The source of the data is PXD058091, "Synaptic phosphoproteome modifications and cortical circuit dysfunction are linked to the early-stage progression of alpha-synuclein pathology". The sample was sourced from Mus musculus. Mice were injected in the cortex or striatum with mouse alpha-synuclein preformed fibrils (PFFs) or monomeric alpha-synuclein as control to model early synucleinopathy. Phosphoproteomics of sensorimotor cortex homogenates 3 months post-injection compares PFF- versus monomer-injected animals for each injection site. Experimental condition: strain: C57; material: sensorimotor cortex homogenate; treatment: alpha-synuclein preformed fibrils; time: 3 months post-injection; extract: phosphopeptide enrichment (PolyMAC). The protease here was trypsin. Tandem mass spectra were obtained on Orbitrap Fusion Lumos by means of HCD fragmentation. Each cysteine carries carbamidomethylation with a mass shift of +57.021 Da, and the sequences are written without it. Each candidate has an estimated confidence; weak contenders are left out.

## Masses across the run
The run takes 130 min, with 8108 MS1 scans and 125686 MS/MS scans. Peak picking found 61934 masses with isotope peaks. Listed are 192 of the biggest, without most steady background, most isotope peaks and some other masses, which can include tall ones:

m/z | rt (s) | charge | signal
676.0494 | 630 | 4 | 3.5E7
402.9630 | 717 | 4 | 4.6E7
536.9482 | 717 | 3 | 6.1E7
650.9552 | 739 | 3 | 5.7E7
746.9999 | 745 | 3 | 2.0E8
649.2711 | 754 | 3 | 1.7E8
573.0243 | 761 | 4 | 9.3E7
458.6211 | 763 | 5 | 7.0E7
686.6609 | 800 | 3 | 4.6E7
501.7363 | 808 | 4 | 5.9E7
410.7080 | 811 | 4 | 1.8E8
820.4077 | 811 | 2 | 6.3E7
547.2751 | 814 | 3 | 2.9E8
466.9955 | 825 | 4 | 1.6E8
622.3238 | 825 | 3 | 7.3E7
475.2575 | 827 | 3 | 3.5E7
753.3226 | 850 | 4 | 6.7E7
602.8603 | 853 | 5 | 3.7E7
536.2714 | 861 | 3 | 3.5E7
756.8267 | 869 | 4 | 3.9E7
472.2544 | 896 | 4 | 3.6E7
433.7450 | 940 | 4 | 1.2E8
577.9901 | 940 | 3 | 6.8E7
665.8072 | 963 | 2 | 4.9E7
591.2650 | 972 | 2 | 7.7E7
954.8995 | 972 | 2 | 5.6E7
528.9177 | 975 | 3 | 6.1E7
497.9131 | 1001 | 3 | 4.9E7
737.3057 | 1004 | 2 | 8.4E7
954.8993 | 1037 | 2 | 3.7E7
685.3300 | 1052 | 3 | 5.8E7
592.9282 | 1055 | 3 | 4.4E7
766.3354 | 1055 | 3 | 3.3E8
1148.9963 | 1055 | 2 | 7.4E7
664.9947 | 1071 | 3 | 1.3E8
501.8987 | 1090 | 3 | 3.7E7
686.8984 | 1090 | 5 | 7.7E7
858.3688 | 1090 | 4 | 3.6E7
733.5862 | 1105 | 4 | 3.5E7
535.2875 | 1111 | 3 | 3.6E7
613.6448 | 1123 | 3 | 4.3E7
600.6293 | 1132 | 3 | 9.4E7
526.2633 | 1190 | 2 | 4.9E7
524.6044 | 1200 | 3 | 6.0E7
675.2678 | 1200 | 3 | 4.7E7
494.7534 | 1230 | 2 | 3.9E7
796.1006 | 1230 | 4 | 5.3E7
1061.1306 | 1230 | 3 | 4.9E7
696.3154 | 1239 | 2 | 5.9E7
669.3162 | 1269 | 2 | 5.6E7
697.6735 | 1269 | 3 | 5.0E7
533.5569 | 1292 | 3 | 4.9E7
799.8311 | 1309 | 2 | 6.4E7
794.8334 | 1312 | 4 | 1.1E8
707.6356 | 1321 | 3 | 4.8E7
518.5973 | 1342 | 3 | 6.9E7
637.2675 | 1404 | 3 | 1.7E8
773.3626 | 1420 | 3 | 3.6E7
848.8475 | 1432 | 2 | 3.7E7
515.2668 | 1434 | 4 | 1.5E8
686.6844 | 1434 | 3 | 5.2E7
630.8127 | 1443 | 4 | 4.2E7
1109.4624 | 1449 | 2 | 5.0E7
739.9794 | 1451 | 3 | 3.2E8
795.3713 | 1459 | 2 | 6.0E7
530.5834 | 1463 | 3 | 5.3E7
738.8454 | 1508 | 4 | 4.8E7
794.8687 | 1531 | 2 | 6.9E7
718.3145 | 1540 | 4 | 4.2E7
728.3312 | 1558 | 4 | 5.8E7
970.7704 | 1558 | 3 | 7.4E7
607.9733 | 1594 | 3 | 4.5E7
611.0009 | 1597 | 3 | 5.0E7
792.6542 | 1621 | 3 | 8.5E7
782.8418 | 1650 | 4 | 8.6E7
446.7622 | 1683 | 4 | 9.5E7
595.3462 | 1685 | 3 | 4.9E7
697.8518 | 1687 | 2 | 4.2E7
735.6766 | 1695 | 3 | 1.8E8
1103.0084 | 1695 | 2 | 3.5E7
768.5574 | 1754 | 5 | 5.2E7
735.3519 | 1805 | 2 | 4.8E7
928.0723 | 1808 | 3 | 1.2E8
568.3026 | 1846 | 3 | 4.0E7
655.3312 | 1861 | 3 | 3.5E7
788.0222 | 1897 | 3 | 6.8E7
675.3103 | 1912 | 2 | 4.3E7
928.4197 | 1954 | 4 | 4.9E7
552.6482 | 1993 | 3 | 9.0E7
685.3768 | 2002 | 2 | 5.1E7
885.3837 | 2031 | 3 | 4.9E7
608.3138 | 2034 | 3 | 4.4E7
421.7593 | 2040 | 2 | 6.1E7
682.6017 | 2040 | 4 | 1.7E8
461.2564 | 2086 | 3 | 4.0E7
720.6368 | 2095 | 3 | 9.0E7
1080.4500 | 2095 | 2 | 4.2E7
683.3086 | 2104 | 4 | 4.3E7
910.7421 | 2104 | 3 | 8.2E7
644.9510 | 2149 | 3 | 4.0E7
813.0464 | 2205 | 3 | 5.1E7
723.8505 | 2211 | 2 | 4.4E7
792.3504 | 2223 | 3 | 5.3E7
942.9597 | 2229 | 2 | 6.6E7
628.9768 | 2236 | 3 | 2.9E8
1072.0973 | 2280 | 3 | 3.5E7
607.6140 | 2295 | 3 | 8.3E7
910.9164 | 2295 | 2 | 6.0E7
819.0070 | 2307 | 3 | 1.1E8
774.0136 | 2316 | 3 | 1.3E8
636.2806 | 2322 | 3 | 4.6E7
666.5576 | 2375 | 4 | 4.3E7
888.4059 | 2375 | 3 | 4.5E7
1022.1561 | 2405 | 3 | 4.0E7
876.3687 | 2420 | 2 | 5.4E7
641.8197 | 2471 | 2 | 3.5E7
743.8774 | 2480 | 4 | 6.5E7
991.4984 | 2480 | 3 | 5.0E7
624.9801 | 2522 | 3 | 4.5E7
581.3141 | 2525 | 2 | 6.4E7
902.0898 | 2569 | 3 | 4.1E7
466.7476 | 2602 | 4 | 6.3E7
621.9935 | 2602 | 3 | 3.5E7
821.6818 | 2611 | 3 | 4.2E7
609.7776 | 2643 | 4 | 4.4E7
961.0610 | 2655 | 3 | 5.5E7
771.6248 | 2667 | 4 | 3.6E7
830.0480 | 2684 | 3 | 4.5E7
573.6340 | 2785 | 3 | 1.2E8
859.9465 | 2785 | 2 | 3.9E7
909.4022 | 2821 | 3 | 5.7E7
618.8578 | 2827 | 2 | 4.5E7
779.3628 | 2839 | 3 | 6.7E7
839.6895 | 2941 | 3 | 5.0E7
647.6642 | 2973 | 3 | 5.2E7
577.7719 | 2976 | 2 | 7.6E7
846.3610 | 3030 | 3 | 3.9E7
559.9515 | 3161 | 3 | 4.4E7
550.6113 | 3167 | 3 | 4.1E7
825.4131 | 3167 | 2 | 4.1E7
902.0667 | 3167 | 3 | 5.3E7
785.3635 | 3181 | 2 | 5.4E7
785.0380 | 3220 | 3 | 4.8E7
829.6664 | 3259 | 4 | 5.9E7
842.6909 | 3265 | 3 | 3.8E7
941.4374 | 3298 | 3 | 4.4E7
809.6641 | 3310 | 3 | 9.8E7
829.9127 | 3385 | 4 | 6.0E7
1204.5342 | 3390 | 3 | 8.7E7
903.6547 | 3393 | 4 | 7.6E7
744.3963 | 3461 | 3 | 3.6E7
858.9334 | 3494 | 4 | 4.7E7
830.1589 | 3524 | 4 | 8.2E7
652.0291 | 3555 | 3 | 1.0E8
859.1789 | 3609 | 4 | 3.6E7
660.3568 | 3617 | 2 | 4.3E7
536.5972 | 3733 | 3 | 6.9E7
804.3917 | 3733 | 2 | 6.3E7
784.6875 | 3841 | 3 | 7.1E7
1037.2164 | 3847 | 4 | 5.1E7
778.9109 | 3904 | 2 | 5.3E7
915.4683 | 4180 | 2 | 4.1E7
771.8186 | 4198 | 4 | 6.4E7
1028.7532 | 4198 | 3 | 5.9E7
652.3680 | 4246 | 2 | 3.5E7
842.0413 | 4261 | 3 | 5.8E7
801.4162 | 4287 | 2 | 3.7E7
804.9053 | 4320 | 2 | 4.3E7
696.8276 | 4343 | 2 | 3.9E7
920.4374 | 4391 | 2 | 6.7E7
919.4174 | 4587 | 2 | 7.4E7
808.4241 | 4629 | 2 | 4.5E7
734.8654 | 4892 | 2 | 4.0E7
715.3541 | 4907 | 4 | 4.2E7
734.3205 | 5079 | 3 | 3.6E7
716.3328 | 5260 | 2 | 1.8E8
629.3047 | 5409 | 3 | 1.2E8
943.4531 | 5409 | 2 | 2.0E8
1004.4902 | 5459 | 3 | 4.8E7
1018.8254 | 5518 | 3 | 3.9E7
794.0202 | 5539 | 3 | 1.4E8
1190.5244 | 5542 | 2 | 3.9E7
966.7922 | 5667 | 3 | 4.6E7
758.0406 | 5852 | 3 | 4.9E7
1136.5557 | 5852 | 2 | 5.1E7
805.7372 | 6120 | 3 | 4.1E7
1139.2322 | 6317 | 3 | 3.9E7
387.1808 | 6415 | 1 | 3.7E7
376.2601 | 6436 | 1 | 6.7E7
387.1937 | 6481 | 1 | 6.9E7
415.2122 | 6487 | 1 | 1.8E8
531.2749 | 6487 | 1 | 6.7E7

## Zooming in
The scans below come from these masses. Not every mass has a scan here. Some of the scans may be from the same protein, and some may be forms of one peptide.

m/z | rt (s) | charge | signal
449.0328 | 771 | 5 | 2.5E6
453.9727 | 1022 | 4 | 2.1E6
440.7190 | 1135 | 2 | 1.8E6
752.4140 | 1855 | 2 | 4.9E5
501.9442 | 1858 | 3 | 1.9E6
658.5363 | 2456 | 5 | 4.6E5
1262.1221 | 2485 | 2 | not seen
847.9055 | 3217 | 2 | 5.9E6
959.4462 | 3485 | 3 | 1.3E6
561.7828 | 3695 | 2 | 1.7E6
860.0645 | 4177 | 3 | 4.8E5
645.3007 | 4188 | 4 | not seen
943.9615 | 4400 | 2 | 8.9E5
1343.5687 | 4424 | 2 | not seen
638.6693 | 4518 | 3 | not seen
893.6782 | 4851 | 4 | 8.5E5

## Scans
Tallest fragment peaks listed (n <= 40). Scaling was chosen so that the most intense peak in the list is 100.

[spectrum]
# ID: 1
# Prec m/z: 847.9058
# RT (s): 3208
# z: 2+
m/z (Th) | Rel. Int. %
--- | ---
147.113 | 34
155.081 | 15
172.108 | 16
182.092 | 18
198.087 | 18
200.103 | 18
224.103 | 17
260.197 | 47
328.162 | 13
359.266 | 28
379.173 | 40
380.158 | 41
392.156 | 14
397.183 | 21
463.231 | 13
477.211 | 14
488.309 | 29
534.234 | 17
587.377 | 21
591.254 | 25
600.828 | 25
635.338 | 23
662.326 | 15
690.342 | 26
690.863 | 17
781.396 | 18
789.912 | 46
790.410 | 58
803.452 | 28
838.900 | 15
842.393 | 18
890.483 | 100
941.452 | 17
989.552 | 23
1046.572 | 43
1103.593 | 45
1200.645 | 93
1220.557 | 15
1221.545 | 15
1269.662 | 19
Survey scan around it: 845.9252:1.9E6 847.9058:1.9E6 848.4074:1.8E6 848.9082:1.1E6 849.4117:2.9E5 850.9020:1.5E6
Candidate: QAQS(+79.97)PGGVSSEVEVLK
ID confidence: near certain, 99%
Other candidates: none found
Protein: Liprin-alpha-3 (Ppfia3, P60469)
Annotated peaks: 147.113 [y1], 155.081 [int. PG], 172.108 [a2], 182.092 [b2-H2O], 200.103 [b2], 260.197 [y2], 328.162 [b3], 359.266 [y3], 397.183 [b4-H3PO4], 488.309 [y4], 587.377 [y5], 600.828 [y12++], 635.338 [y13-H3PO4++], 803.452 [y7], 838.900 [p-H2O++], 890.483 [y8], 989.552 [y9], 1046.572 [y10], 1103.593 [y11], 1200.645 [y12], 1269.662 [y13-H3PO4]

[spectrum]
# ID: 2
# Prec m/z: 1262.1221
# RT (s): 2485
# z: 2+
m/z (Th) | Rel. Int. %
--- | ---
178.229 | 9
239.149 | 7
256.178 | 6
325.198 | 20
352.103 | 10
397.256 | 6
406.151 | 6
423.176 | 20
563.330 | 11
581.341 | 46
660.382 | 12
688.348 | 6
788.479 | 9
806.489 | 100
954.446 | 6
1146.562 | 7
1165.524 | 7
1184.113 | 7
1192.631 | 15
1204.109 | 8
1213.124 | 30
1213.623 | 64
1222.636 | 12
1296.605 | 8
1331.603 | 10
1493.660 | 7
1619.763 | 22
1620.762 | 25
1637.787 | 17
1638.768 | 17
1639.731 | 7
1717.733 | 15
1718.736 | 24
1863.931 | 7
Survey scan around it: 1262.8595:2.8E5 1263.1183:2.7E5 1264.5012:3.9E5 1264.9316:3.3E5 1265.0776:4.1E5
Candidate: VRS(+79.97)PPSYSTLYPSSDPKPSHLK
ID confidence: very likely, 85%
Other candidates: none of these (long shot, 15%)
Protein: Synaptopodin (Synpo, Q8CC35)
Annotated peaks: 239.149 [b2-NH3], 256.178 [b2], 325.198 [b3-H3PO4], 397.256 [y3], 406.151 [b3-NH3], 423.176 [b3], 563.330 [y5-H2O], 581.341 [y5], 660.382 [int. PKPSHL], 788.479 [y7-H2O], 806.489 [y7], 1192.631 [y11], 1213.124 [p-H3PO4++], 1213.623 [p-H3PO4++ isotope], 1331.603 [b11], 1619.763 [b15-H3PO4], 1620.762 [b15-H3PO4 isotope], 1717.733 [b15], 1718.736 [b15 isotope]

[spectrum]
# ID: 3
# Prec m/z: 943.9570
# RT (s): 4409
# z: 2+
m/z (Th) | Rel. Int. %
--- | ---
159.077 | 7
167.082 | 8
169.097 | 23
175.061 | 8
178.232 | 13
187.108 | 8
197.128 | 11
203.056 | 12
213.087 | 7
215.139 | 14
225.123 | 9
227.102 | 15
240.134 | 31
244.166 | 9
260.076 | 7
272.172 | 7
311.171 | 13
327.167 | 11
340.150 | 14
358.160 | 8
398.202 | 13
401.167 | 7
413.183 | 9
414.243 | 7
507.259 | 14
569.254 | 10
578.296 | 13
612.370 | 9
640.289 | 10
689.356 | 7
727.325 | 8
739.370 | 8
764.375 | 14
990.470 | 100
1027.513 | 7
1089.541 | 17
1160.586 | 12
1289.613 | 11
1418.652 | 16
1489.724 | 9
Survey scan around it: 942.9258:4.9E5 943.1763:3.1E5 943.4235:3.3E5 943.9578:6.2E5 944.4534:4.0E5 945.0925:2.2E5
Candidate: ASPAAAEEAVPEWASCLK
ID confidence: near certain, 99%
Other candidates: none found
Protein: Synaptopodin (Synpo, Q8CC35)
Annotated peaks: 159.077 [b2], 169.097 [int. PA], 197.128 [int. VP], 227.102 [int. PE], 240.134 [int. PAA], 311.171 [int. PAAA], 327.167 [b4], 398.202 [b5], 401.167 [int. AAEE], 413.183 [int. PEW], 507.259 [y4], 569.254 [int. PAAAEE], 578.296 [y5], 727.325 [b8], 764.375 [y6], 990.470 [y8], 1089.541 [y9], 1160.586 [y10], 1289.613 [y11], 1418.652 [y12]

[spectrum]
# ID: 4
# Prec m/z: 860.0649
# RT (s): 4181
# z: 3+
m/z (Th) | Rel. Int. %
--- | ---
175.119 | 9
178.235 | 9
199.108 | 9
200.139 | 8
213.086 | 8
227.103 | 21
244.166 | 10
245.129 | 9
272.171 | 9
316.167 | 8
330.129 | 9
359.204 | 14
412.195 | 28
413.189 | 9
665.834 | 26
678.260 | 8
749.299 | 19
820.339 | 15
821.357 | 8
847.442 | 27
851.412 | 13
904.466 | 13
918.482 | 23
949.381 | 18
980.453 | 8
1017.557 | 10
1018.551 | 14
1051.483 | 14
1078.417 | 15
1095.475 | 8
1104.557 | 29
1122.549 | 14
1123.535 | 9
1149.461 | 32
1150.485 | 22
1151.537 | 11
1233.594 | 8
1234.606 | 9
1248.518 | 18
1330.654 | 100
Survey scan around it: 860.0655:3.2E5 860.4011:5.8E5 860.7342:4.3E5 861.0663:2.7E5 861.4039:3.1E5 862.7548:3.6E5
Candidate: DRAS(+79.97)PAAAEEAVPEWASCLKSPR
ID confidence: near certain, 99%
Other candidates: none found
Protein: Synaptopodin (Synpo, Q8CC35)
Annotated peaks: 175.119 [y1], 199.108 [int. PE-CO], 227.103 [int. PE], 272.171 [y2], 330.129 [int. AEE], 359.204 [y3], 412.195 [b4-H3PO4], 665.834 [y11++], 678.260 [b6], 749.299 [b7], 820.339 [b8], 847.442 [y7], 851.412 [b9-H3PO4], 918.482 [y8], 949.381 [b9], 980.453 [b10-H3PO4], 1051.483 [b11-H3PO4], 1078.417 [b10], 1104.557 [y9], 1149.461 [b11], 1233.594 [y10], 1234.606 [y10 isotope], 1248.518 [b12], 1330.654 [y11]

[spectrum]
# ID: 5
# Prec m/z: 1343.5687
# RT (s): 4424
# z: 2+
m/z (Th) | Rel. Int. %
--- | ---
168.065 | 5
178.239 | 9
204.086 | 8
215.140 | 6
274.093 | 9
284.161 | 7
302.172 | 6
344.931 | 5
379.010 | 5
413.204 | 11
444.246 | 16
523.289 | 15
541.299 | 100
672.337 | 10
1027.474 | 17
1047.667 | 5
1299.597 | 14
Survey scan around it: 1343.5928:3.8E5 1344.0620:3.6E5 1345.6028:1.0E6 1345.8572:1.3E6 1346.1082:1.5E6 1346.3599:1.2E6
Candidate: TLSVAAAFNEDEDS(+79.97)EPEEMPPEAK
ID confidence: likely, 75%
Other candidates: TLS(+79.97)VAAAFNEDEDSEPEEMPPEAK (long shot, 15%)
The site of the modification is ambiguous.
Protein: PEST proteolytic signal-containing nuclear protein (Pcnp, Q6P8I4)
Annotated peaks under the best match: 215.140 [b2], 284.161 [b3-H2O], 302.172 [b3], 444.246 [y4], 523.289 [y5-H2O], 541.299 [y5], 672.337 [y6], 1027.474 [y9]

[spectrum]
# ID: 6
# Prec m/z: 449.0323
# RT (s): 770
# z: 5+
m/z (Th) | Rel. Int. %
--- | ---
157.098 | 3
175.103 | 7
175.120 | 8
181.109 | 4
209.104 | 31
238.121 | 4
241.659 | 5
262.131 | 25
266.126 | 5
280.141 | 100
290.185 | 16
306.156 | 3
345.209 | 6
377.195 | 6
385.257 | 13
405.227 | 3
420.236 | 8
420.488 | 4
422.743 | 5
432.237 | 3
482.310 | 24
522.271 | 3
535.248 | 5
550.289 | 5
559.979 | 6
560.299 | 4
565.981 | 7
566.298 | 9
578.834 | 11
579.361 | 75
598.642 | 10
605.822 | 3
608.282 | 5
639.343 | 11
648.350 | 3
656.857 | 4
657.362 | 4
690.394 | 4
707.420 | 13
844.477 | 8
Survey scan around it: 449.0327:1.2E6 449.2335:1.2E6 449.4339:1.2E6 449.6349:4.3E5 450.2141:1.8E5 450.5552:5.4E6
Candidate: HAAPAPSAKSS(+79.97)PSKHQPPPIR
ID confidence: likely, 75%
Other candidates: HAAPAPSAKS(+79.97)SPSKHQPPPIR (long shot, 20%)
The site of the modification is ambiguous.
Protein: Dihydropyrimidinase-related protein 1 (Crmp1, P97427)
Annotated peaks under the best match: 175.120 [y1], 181.109 [a2], 209.104 [b2], 241.659 [y4++], 262.131 [b3-H2O], 266.126 [int. HQ], 280.141 [b3], 290.185 [y5++], 377.195 [b4], 385.257 [y3], 422.743 [y7++], 482.310 [y4], 578.834 [y10++], 579.361 [y5], 598.642 [y16+++], 656.857 [y12-H3PO4++], 657.362 [y12-H3PO4++ isotope], 690.394 [y6-NH3], 707.420 [y6], 844.477 [y7]

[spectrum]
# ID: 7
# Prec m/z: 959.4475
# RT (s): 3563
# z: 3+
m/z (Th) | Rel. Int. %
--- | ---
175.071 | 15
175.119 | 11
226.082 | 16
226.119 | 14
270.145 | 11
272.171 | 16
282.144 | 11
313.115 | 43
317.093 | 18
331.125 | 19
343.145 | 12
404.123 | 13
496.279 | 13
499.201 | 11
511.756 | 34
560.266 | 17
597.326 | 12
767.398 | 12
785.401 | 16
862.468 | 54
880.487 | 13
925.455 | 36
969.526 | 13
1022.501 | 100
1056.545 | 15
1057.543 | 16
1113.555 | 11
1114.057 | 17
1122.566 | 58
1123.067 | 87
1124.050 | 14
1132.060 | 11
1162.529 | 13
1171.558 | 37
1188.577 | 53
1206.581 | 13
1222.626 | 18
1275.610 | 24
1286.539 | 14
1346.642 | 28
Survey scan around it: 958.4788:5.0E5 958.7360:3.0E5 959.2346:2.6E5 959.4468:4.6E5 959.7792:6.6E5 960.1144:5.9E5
Candidate: SSCSLPPSLTTSTLASPS(+79.97)PPSSGHSTPR
ID confidence: likely, 80%
Other candidates: SSCSLPPSLTTSTLAS(+79.97)PSPPSSGHSTPR (long shot, 10%)
The site of the modification is ambiguous.
Protein: Liprin-alpha-3 (Ppfia3, P60469)
Annotated peaks under the best match: 175.071 [b2], 175.119 [y1], 272.171 [y2], 282.144 [int. PPS], 317.093 [b3-H2O], 404.123 [b4-H2O], 496.279 [int. PPSLT], 511.756 [y10++], 597.326 [int. PPSLTT], 925.455 [y9], 1022.501 [y10], 1122.566 [y23-H3PO4++], 1123.067 [y23-H3PO4++ isotope], 1171.558 [y23++], 1188.577 [y12-H3PO4], 1222.626 [y25-H3PO4++], 1275.610 [y13-H3PO4], 1286.539 [y12], 1346.642 [y14-H3PO4]

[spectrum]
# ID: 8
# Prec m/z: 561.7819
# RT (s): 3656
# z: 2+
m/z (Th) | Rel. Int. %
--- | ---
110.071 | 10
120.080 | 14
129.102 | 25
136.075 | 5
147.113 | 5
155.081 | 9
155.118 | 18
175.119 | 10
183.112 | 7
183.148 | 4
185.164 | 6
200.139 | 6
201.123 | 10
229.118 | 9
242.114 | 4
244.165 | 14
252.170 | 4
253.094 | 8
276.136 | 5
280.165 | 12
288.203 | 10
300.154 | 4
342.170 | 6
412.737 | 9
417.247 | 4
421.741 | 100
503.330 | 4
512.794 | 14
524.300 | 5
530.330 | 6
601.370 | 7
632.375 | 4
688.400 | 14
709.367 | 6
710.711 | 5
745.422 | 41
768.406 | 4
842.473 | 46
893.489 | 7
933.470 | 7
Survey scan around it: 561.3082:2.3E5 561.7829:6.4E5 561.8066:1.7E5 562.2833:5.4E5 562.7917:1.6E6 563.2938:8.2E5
Candidate: S(+79.97)LPGSALELR
ID confidence: near certain, 99%
Other candidates: none found
Protein: Liprin-alpha-3 (Ppfia3, P60469)
Annotated peaks: 155.081 [int. PG], 175.119 [y1], 183.112 [b2-H3PO4], 242.114 [int. PGS], 253.094 [a2], 280.165 [b3-H3PO4], 288.203 [y2], 412.737 [y8-H2O++], 417.247 [y3], 421.741 [y8++], 512.794 [p-H3PO4++], 530.330 [y4], 601.370 [y5], 688.400 [y6], 745.422 [y7], 842.473 [y8]

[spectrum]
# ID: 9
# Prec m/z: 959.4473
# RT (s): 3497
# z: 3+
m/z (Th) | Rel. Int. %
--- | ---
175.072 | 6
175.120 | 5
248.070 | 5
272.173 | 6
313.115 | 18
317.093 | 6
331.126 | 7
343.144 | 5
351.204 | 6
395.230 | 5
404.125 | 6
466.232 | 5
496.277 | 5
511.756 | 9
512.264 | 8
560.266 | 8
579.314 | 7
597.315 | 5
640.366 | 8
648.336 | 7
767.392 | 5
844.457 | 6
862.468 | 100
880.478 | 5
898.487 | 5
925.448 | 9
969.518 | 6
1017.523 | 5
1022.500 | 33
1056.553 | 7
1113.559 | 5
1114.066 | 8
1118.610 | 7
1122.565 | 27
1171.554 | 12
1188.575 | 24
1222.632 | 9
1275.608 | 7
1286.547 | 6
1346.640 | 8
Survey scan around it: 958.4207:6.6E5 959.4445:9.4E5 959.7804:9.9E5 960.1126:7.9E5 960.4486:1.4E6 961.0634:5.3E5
Candidate: SSCSLPPSLTTSTLASPS(+79.97)PPSSGHSTPR
ID confidence: very likely, 90%
Other candidates: none found
Protein: Liprin-alpha-3 (Ppfia3, P60469)
Annotated peaks: 175.072 [b2], 175.120 [y1], 248.070 [int. SC], 272.173 [y2], 317.093 [b3-H2O], 395.230 [int. SLPP], 404.125 [b4-H2O], 496.277 [int. PPSLT], 511.756 [y10++], 597.315 [y5], 925.448 [y9], 1022.500 [y10], 1122.565 [y23-H3PO4++], 1171.554 [y23++], 1188.575 [y12-H3PO4], 1222.632 [y25-H3PO4++], 1275.608 [y13-H3PO4], 1286.547 [y12], 1346.640 [y14-H3PO4]

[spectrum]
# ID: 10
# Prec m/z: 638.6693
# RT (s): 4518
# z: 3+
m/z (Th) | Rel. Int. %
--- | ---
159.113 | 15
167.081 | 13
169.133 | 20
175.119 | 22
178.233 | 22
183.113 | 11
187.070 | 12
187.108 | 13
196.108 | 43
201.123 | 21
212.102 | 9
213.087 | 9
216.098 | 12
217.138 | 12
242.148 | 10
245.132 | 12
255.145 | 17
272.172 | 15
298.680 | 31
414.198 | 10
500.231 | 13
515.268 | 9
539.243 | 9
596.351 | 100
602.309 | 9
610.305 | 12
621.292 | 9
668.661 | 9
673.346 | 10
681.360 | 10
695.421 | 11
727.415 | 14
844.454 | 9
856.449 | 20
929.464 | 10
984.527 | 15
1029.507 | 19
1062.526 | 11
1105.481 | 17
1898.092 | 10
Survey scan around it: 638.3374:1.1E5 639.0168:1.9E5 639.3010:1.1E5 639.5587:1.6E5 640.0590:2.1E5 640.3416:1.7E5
Candidate: AASPAKPSS(+79.97)LDLVPNLPR with an M+1 precursor
ID confidence: toss-up, 45%
Other candidates: AAS(+79.97)PAKPSSLDLVPNLPR with an M+1 precursor (long shot, 30%); AASPAKPS(+79.97)SLDLVPNLPR with an M+1 precursor (long shot, 10%)
The site of the modification is ambiguous.
Protein: Synaptopodin (Synpo, Q8CC35)
Annotated peaks under the best match: 175.119 [y1], 212.102 [b3-H2O], 255.145 [y2-NH3], 272.172 [y2], 298.680 [y5++], 596.351 [y5], 602.309 [y10++], 695.421 [y6]

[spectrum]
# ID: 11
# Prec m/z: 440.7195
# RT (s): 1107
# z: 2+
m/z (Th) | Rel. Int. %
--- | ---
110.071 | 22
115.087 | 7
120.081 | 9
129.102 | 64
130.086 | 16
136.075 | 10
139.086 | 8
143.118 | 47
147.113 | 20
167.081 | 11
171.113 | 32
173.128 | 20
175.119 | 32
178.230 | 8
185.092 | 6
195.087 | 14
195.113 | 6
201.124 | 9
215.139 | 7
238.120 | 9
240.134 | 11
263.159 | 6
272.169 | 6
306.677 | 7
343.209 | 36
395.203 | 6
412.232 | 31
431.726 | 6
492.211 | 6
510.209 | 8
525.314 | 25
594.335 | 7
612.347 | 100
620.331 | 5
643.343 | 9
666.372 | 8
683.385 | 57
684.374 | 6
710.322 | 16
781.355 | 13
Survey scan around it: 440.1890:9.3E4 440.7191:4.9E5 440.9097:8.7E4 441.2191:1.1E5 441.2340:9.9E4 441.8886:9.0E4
Candidate: VASLS(+79.97)PAR
ID confidence: near certain, 99%
Other candidates: none found
Protein: Synaptopodin (Synpo, Q8CC35)
Annotated peaks: 143.118 [a2], 171.113 [b2], 173.128 [int. SL-CO], 175.119 [y1], 201.124 [int. SL], 240.134 [b3-H2O], 263.159 [y5-H3PO4++], 306.677 [y6-H3PO4++], 343.209 [y3], 412.232 [y4-H3PO4], 510.209 [y4], 525.314 [y5-H3PO4], 612.347 [y6-H3PO4], 683.385 [y7-H3PO4], 710.322 [y6], 781.355 [y7]

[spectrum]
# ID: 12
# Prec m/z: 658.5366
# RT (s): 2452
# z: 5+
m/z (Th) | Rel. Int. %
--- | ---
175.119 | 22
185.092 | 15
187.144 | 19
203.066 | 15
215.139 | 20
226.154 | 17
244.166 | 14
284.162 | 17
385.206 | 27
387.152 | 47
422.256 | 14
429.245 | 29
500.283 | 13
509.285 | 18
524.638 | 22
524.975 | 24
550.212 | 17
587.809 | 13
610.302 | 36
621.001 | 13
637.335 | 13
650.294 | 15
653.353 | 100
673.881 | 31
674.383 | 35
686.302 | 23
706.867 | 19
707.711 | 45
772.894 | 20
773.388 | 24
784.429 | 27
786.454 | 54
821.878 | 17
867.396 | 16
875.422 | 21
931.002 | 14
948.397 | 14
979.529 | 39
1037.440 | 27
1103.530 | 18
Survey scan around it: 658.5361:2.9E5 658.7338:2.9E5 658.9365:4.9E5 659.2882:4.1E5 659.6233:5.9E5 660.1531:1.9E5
Candidate: VRS(+79.97)PPSYSTLYPSSDPKPSHLKGQVAPANK
ID confidence: likely, 75%
Other candidates: VRSPPSY(+79.97)STLYPSSDPKPSHLKGQVAPANK (long shot, 10%); none of these (long shot, 15%)
The site of the modification is ambiguous.
Protein: Synaptopodin (Synpo, Q8CC35), if the peptide is right
Annotated peaks under the best match: 185.092 [int. PS], 187.144 [int. TL-CO], 203.066 [int. SD], 215.139 [int. TL], 226.154 [int. PK], 385.206 [b7-H3PO4++], 387.152 [int. PSSD], 422.256 [b4-H3PO4], 429.245 [y4], 500.283 [y5], 524.638 [y15+++], 524.975 [y15+++ isotope], 621.001 [y18+++], 653.353 [y19+++], 673.881 [y13++], 674.383 [y13++ isotope], 686.302 [b6-H2O], 707.711 [y20+++], 784.429 [y8], 786.454 [y15++], 931.002 [y18++], 979.529 [y19++], 1037.440 [b9-H2O]

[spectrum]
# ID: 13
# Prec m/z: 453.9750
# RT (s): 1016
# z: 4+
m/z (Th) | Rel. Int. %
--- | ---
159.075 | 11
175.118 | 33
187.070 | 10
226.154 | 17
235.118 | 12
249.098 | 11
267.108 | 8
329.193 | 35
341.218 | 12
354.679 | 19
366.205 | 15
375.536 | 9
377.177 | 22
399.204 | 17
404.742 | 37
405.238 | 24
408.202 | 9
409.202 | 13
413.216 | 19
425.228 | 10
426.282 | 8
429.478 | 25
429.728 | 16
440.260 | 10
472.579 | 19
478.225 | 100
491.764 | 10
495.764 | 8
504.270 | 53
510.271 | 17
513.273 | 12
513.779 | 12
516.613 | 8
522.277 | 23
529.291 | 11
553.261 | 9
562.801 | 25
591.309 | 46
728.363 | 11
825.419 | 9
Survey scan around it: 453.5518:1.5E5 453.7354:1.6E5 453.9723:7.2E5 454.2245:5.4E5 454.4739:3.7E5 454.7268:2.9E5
Candidate: (+42.01)-SHQGKKS(+79.97)IPHITSDR
ID confidence: very likely, 90%
Other candidates: (+42.01)-S(+79.97)HQGKKSIPHITSDR (long shot, 5%)
The site of the modification is ambiguous.
Protein: Dihydropyrimidinase-related protein 1 (Crmp1, P97427)
Annotated peaks under the best match: 175.118 [y1], 235.118 [int. PH], 249.098 [b2-H2O], 267.108 [b2], 377.177 [y3], 413.216 [y7++], 429.478 [p-H3PO4++++], 429.728 [p-H3PO4++++ isotope], 478.225 [y4], 504.270 [y9-H3PO4++], 553.261 [y9++], 562.801 [b10-H3PO4++], 591.309 [y5], 728.363 [y6], 825.419 [y7]

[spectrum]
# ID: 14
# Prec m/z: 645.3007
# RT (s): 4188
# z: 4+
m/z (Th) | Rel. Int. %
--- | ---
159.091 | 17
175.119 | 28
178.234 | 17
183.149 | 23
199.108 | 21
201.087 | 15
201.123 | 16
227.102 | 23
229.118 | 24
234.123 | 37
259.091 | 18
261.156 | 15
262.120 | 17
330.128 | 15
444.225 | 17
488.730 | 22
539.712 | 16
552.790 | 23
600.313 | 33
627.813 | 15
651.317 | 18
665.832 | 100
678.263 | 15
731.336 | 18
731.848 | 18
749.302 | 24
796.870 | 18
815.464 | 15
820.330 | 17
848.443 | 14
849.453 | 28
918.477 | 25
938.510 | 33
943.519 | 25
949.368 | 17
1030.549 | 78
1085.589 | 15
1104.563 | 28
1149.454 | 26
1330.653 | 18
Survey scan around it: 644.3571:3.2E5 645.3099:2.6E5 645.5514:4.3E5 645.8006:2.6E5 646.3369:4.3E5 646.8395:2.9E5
Same neutral mass as scan 4, in a different charge state and at about the same time. Shared peaks include that scan's b8, b9, b11, y1, y8, y9, y11 and y11++.
Candidate: DRAS(+79.97)PAAAEEAVPEWASCLKSPR
ID confidence: very likely, 90%
Other candidates: none found
Protein: Synaptopodin (Synpo, Q8CC35)
Annotated peaks: 159.091 [immonium W], 175.119 [y1], 199.108 [int. PE-CO], 201.087 [int. AE], 227.102 [int. PE], 259.091 [int. EE], 330.128 [int. AEE], 444.225 [y11+++], 539.712 [b10++], 552.790 [y9++], 651.317 [b7-H3PO4], 665.832 [y11++], 678.263 [b6], 749.302 [b7], 820.330 [b8], 918.477 [y8], 949.368 [b9], 1104.563 [y9], 1149.454 [b11], 1330.653 [y11]

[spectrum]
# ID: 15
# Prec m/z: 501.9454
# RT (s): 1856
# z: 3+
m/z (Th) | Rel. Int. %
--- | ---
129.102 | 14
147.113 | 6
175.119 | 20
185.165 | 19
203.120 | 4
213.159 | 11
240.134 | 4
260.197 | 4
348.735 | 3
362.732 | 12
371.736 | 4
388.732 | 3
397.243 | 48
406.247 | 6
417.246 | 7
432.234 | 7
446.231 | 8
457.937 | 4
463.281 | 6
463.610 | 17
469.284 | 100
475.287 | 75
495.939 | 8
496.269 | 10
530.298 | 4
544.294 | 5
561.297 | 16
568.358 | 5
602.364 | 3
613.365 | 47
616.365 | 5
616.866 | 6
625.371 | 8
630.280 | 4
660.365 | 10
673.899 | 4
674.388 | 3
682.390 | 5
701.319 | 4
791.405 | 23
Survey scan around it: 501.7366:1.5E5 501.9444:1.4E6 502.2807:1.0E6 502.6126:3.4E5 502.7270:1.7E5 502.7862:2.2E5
Candidate: RLLGQRS(+79.97)PVLER
ID confidence: near certain, 99%
Other candidates: none found
Protein: Synaptopodin (Synpo, Q8CC35)
Annotated peaks: 175.119 [y1], 185.165 [int. VL-CO], 213.159 [int. VL], 362.732 [b6++], 397.243 [b7-H3PO4++], 417.246 [y3], 446.231 [b7++], 469.284 [p-H3PO4+++], 495.939 [p-H2O+++], 496.269 [p-NH3+++], 544.294 [b9++], 568.358 [b5], 613.365 [y5], 616.365 [b11-H3PO4++], 616.866 [b11-H3PO4++ isotope], 625.371 [y11-H3PO4++], 682.390 [y6-H3PO4]

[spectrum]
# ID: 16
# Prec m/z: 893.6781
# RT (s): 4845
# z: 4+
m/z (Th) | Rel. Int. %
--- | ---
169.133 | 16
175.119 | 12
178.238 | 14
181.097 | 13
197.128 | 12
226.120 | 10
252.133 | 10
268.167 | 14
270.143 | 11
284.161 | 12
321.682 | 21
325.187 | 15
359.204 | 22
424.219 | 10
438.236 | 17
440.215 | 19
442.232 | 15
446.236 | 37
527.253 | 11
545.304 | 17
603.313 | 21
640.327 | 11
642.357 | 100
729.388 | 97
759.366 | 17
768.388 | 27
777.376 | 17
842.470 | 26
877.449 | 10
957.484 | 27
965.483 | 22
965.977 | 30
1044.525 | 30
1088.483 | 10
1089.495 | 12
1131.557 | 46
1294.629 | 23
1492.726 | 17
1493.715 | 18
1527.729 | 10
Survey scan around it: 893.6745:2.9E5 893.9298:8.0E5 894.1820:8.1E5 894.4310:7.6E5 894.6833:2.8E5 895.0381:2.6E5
Candidate: SSPGLYTAPVQDSLQPTAVS(+79.97)PTYSSDISPVSPSR
ID confidence: likely, 75%
Other candidates: SSPGLYTAPVQDSLQPT(+79.97)AVSPTYSSDISPVSPSR (long shot, 15%)
The site of the modification is ambiguous.
Protein: Synaptopodin (Synpo, Q8CC35)
Annotated peaks under the best match: 169.133 [int. PV-CO], 175.119 [y1], 197.128 [int. PV], 226.120 [int. QP], 252.133 [int. TAP-H2O], 268.167 [int. PGL], 270.143 [int. TAP], 284.161 [int. SPV], 321.682 [y6++], 325.187 [int. PVQ], 359.204 [y3], 424.219 [b5-H2O], 440.215 [int. PVQD], 442.232 [b5], 446.236 [y4], 545.304 [y5], 603.313 [int. PGLYTA], 640.327 [int. PVQDSL], 642.357 [y6], 729.388 [y7], 759.366 [b8-H2O], 777.376 [b8], 842.470 [y8], 965.483 [y19-H3PO4++], 965.977 [y19-H3PO4++ isotope], 1044.525 [y10], 1131.557 [y11], 1294.629 [y12], 1492.726 [y14], 1527.729 [b15-NH3]

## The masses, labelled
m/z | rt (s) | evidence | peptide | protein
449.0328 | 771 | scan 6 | HAAPAPSAKSS(+79.97)PSKHQPPPIR (site uncertain) | Crmp1
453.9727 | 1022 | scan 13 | (+42.01)-SHQGKKS(+79.97)IPHITSDR (site uncertain) | Crmp1
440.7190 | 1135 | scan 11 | VASLS(+79.97)PAR | Synpo
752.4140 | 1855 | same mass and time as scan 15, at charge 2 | RLLGQRS(+79.97)PVLER | Synpo
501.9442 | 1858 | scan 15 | RLLGQRS(+79.97)PVLER | Synpo
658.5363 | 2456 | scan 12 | VRS(+79.97)PPSYSTLYPSSDPKPSHLKGQVAPANK (uncertain) | Synpo, if the peptide is right
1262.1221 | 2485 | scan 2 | VRS(+79.97)PPSYSTLYPSSDPKPSHLK | Synpo
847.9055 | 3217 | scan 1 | QAQS(+79.97)PGGVSSEVEVLK | Ppfia3
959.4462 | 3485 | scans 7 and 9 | SSCSLPPSLTTSTLASPS(+79.97)PPSSGHSTPR | Ppfia3
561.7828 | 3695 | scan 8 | S(+79.97)LPGSALELR | Ppfia3
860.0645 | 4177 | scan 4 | DRAS(+79.97)PAAAEEAVPEWASCLKSPR | Synpo
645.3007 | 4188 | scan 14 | DRAS(+79.97)PAAAEEAVPEWASCLKSPR | Synpo
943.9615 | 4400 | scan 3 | ASPAAAEEAVPEWASCLK | Synpo
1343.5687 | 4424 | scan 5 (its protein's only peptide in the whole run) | TLSVAAAFNEDEDS(+79.97)EPEEMPPEAK (site uncertain) | Pcnp (rests on one peptide)
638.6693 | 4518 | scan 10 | AASPAKPSS(+79.97)LDLVPNLPR with an M+1 precursor (site uncertain) | Synpo
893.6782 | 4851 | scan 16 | SSPGLYTAPVQDSLQPTAVS(+79.97)PTYSSDISPVSPSR (site uncertain) | Synpo

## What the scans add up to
- Scans 1, 7, 8 and 9: 3 peptides of Liprin-alpha-3 (Ppfia3, P60469). These scans cover residues 139-154, 508-517 and 651-678 of its 1194 residues.
- Scans 2, 3, 4, 10, 11, 14, 15 and 16: 7 peptides of Synaptopodin (Synpo, Q8CC35). These scans cover residues 529-540, 565-586, 669-691, 761-768, 831-848 and 863-896 of its 929 residues. Scan 12 may belong here too.
- Scans 6 and 13: 2 peptides of Dihydropyrimidinase-related protein 1 (Crmp1, P97427). These scans cover residues 2-16 and 512-532 of its 572 residues.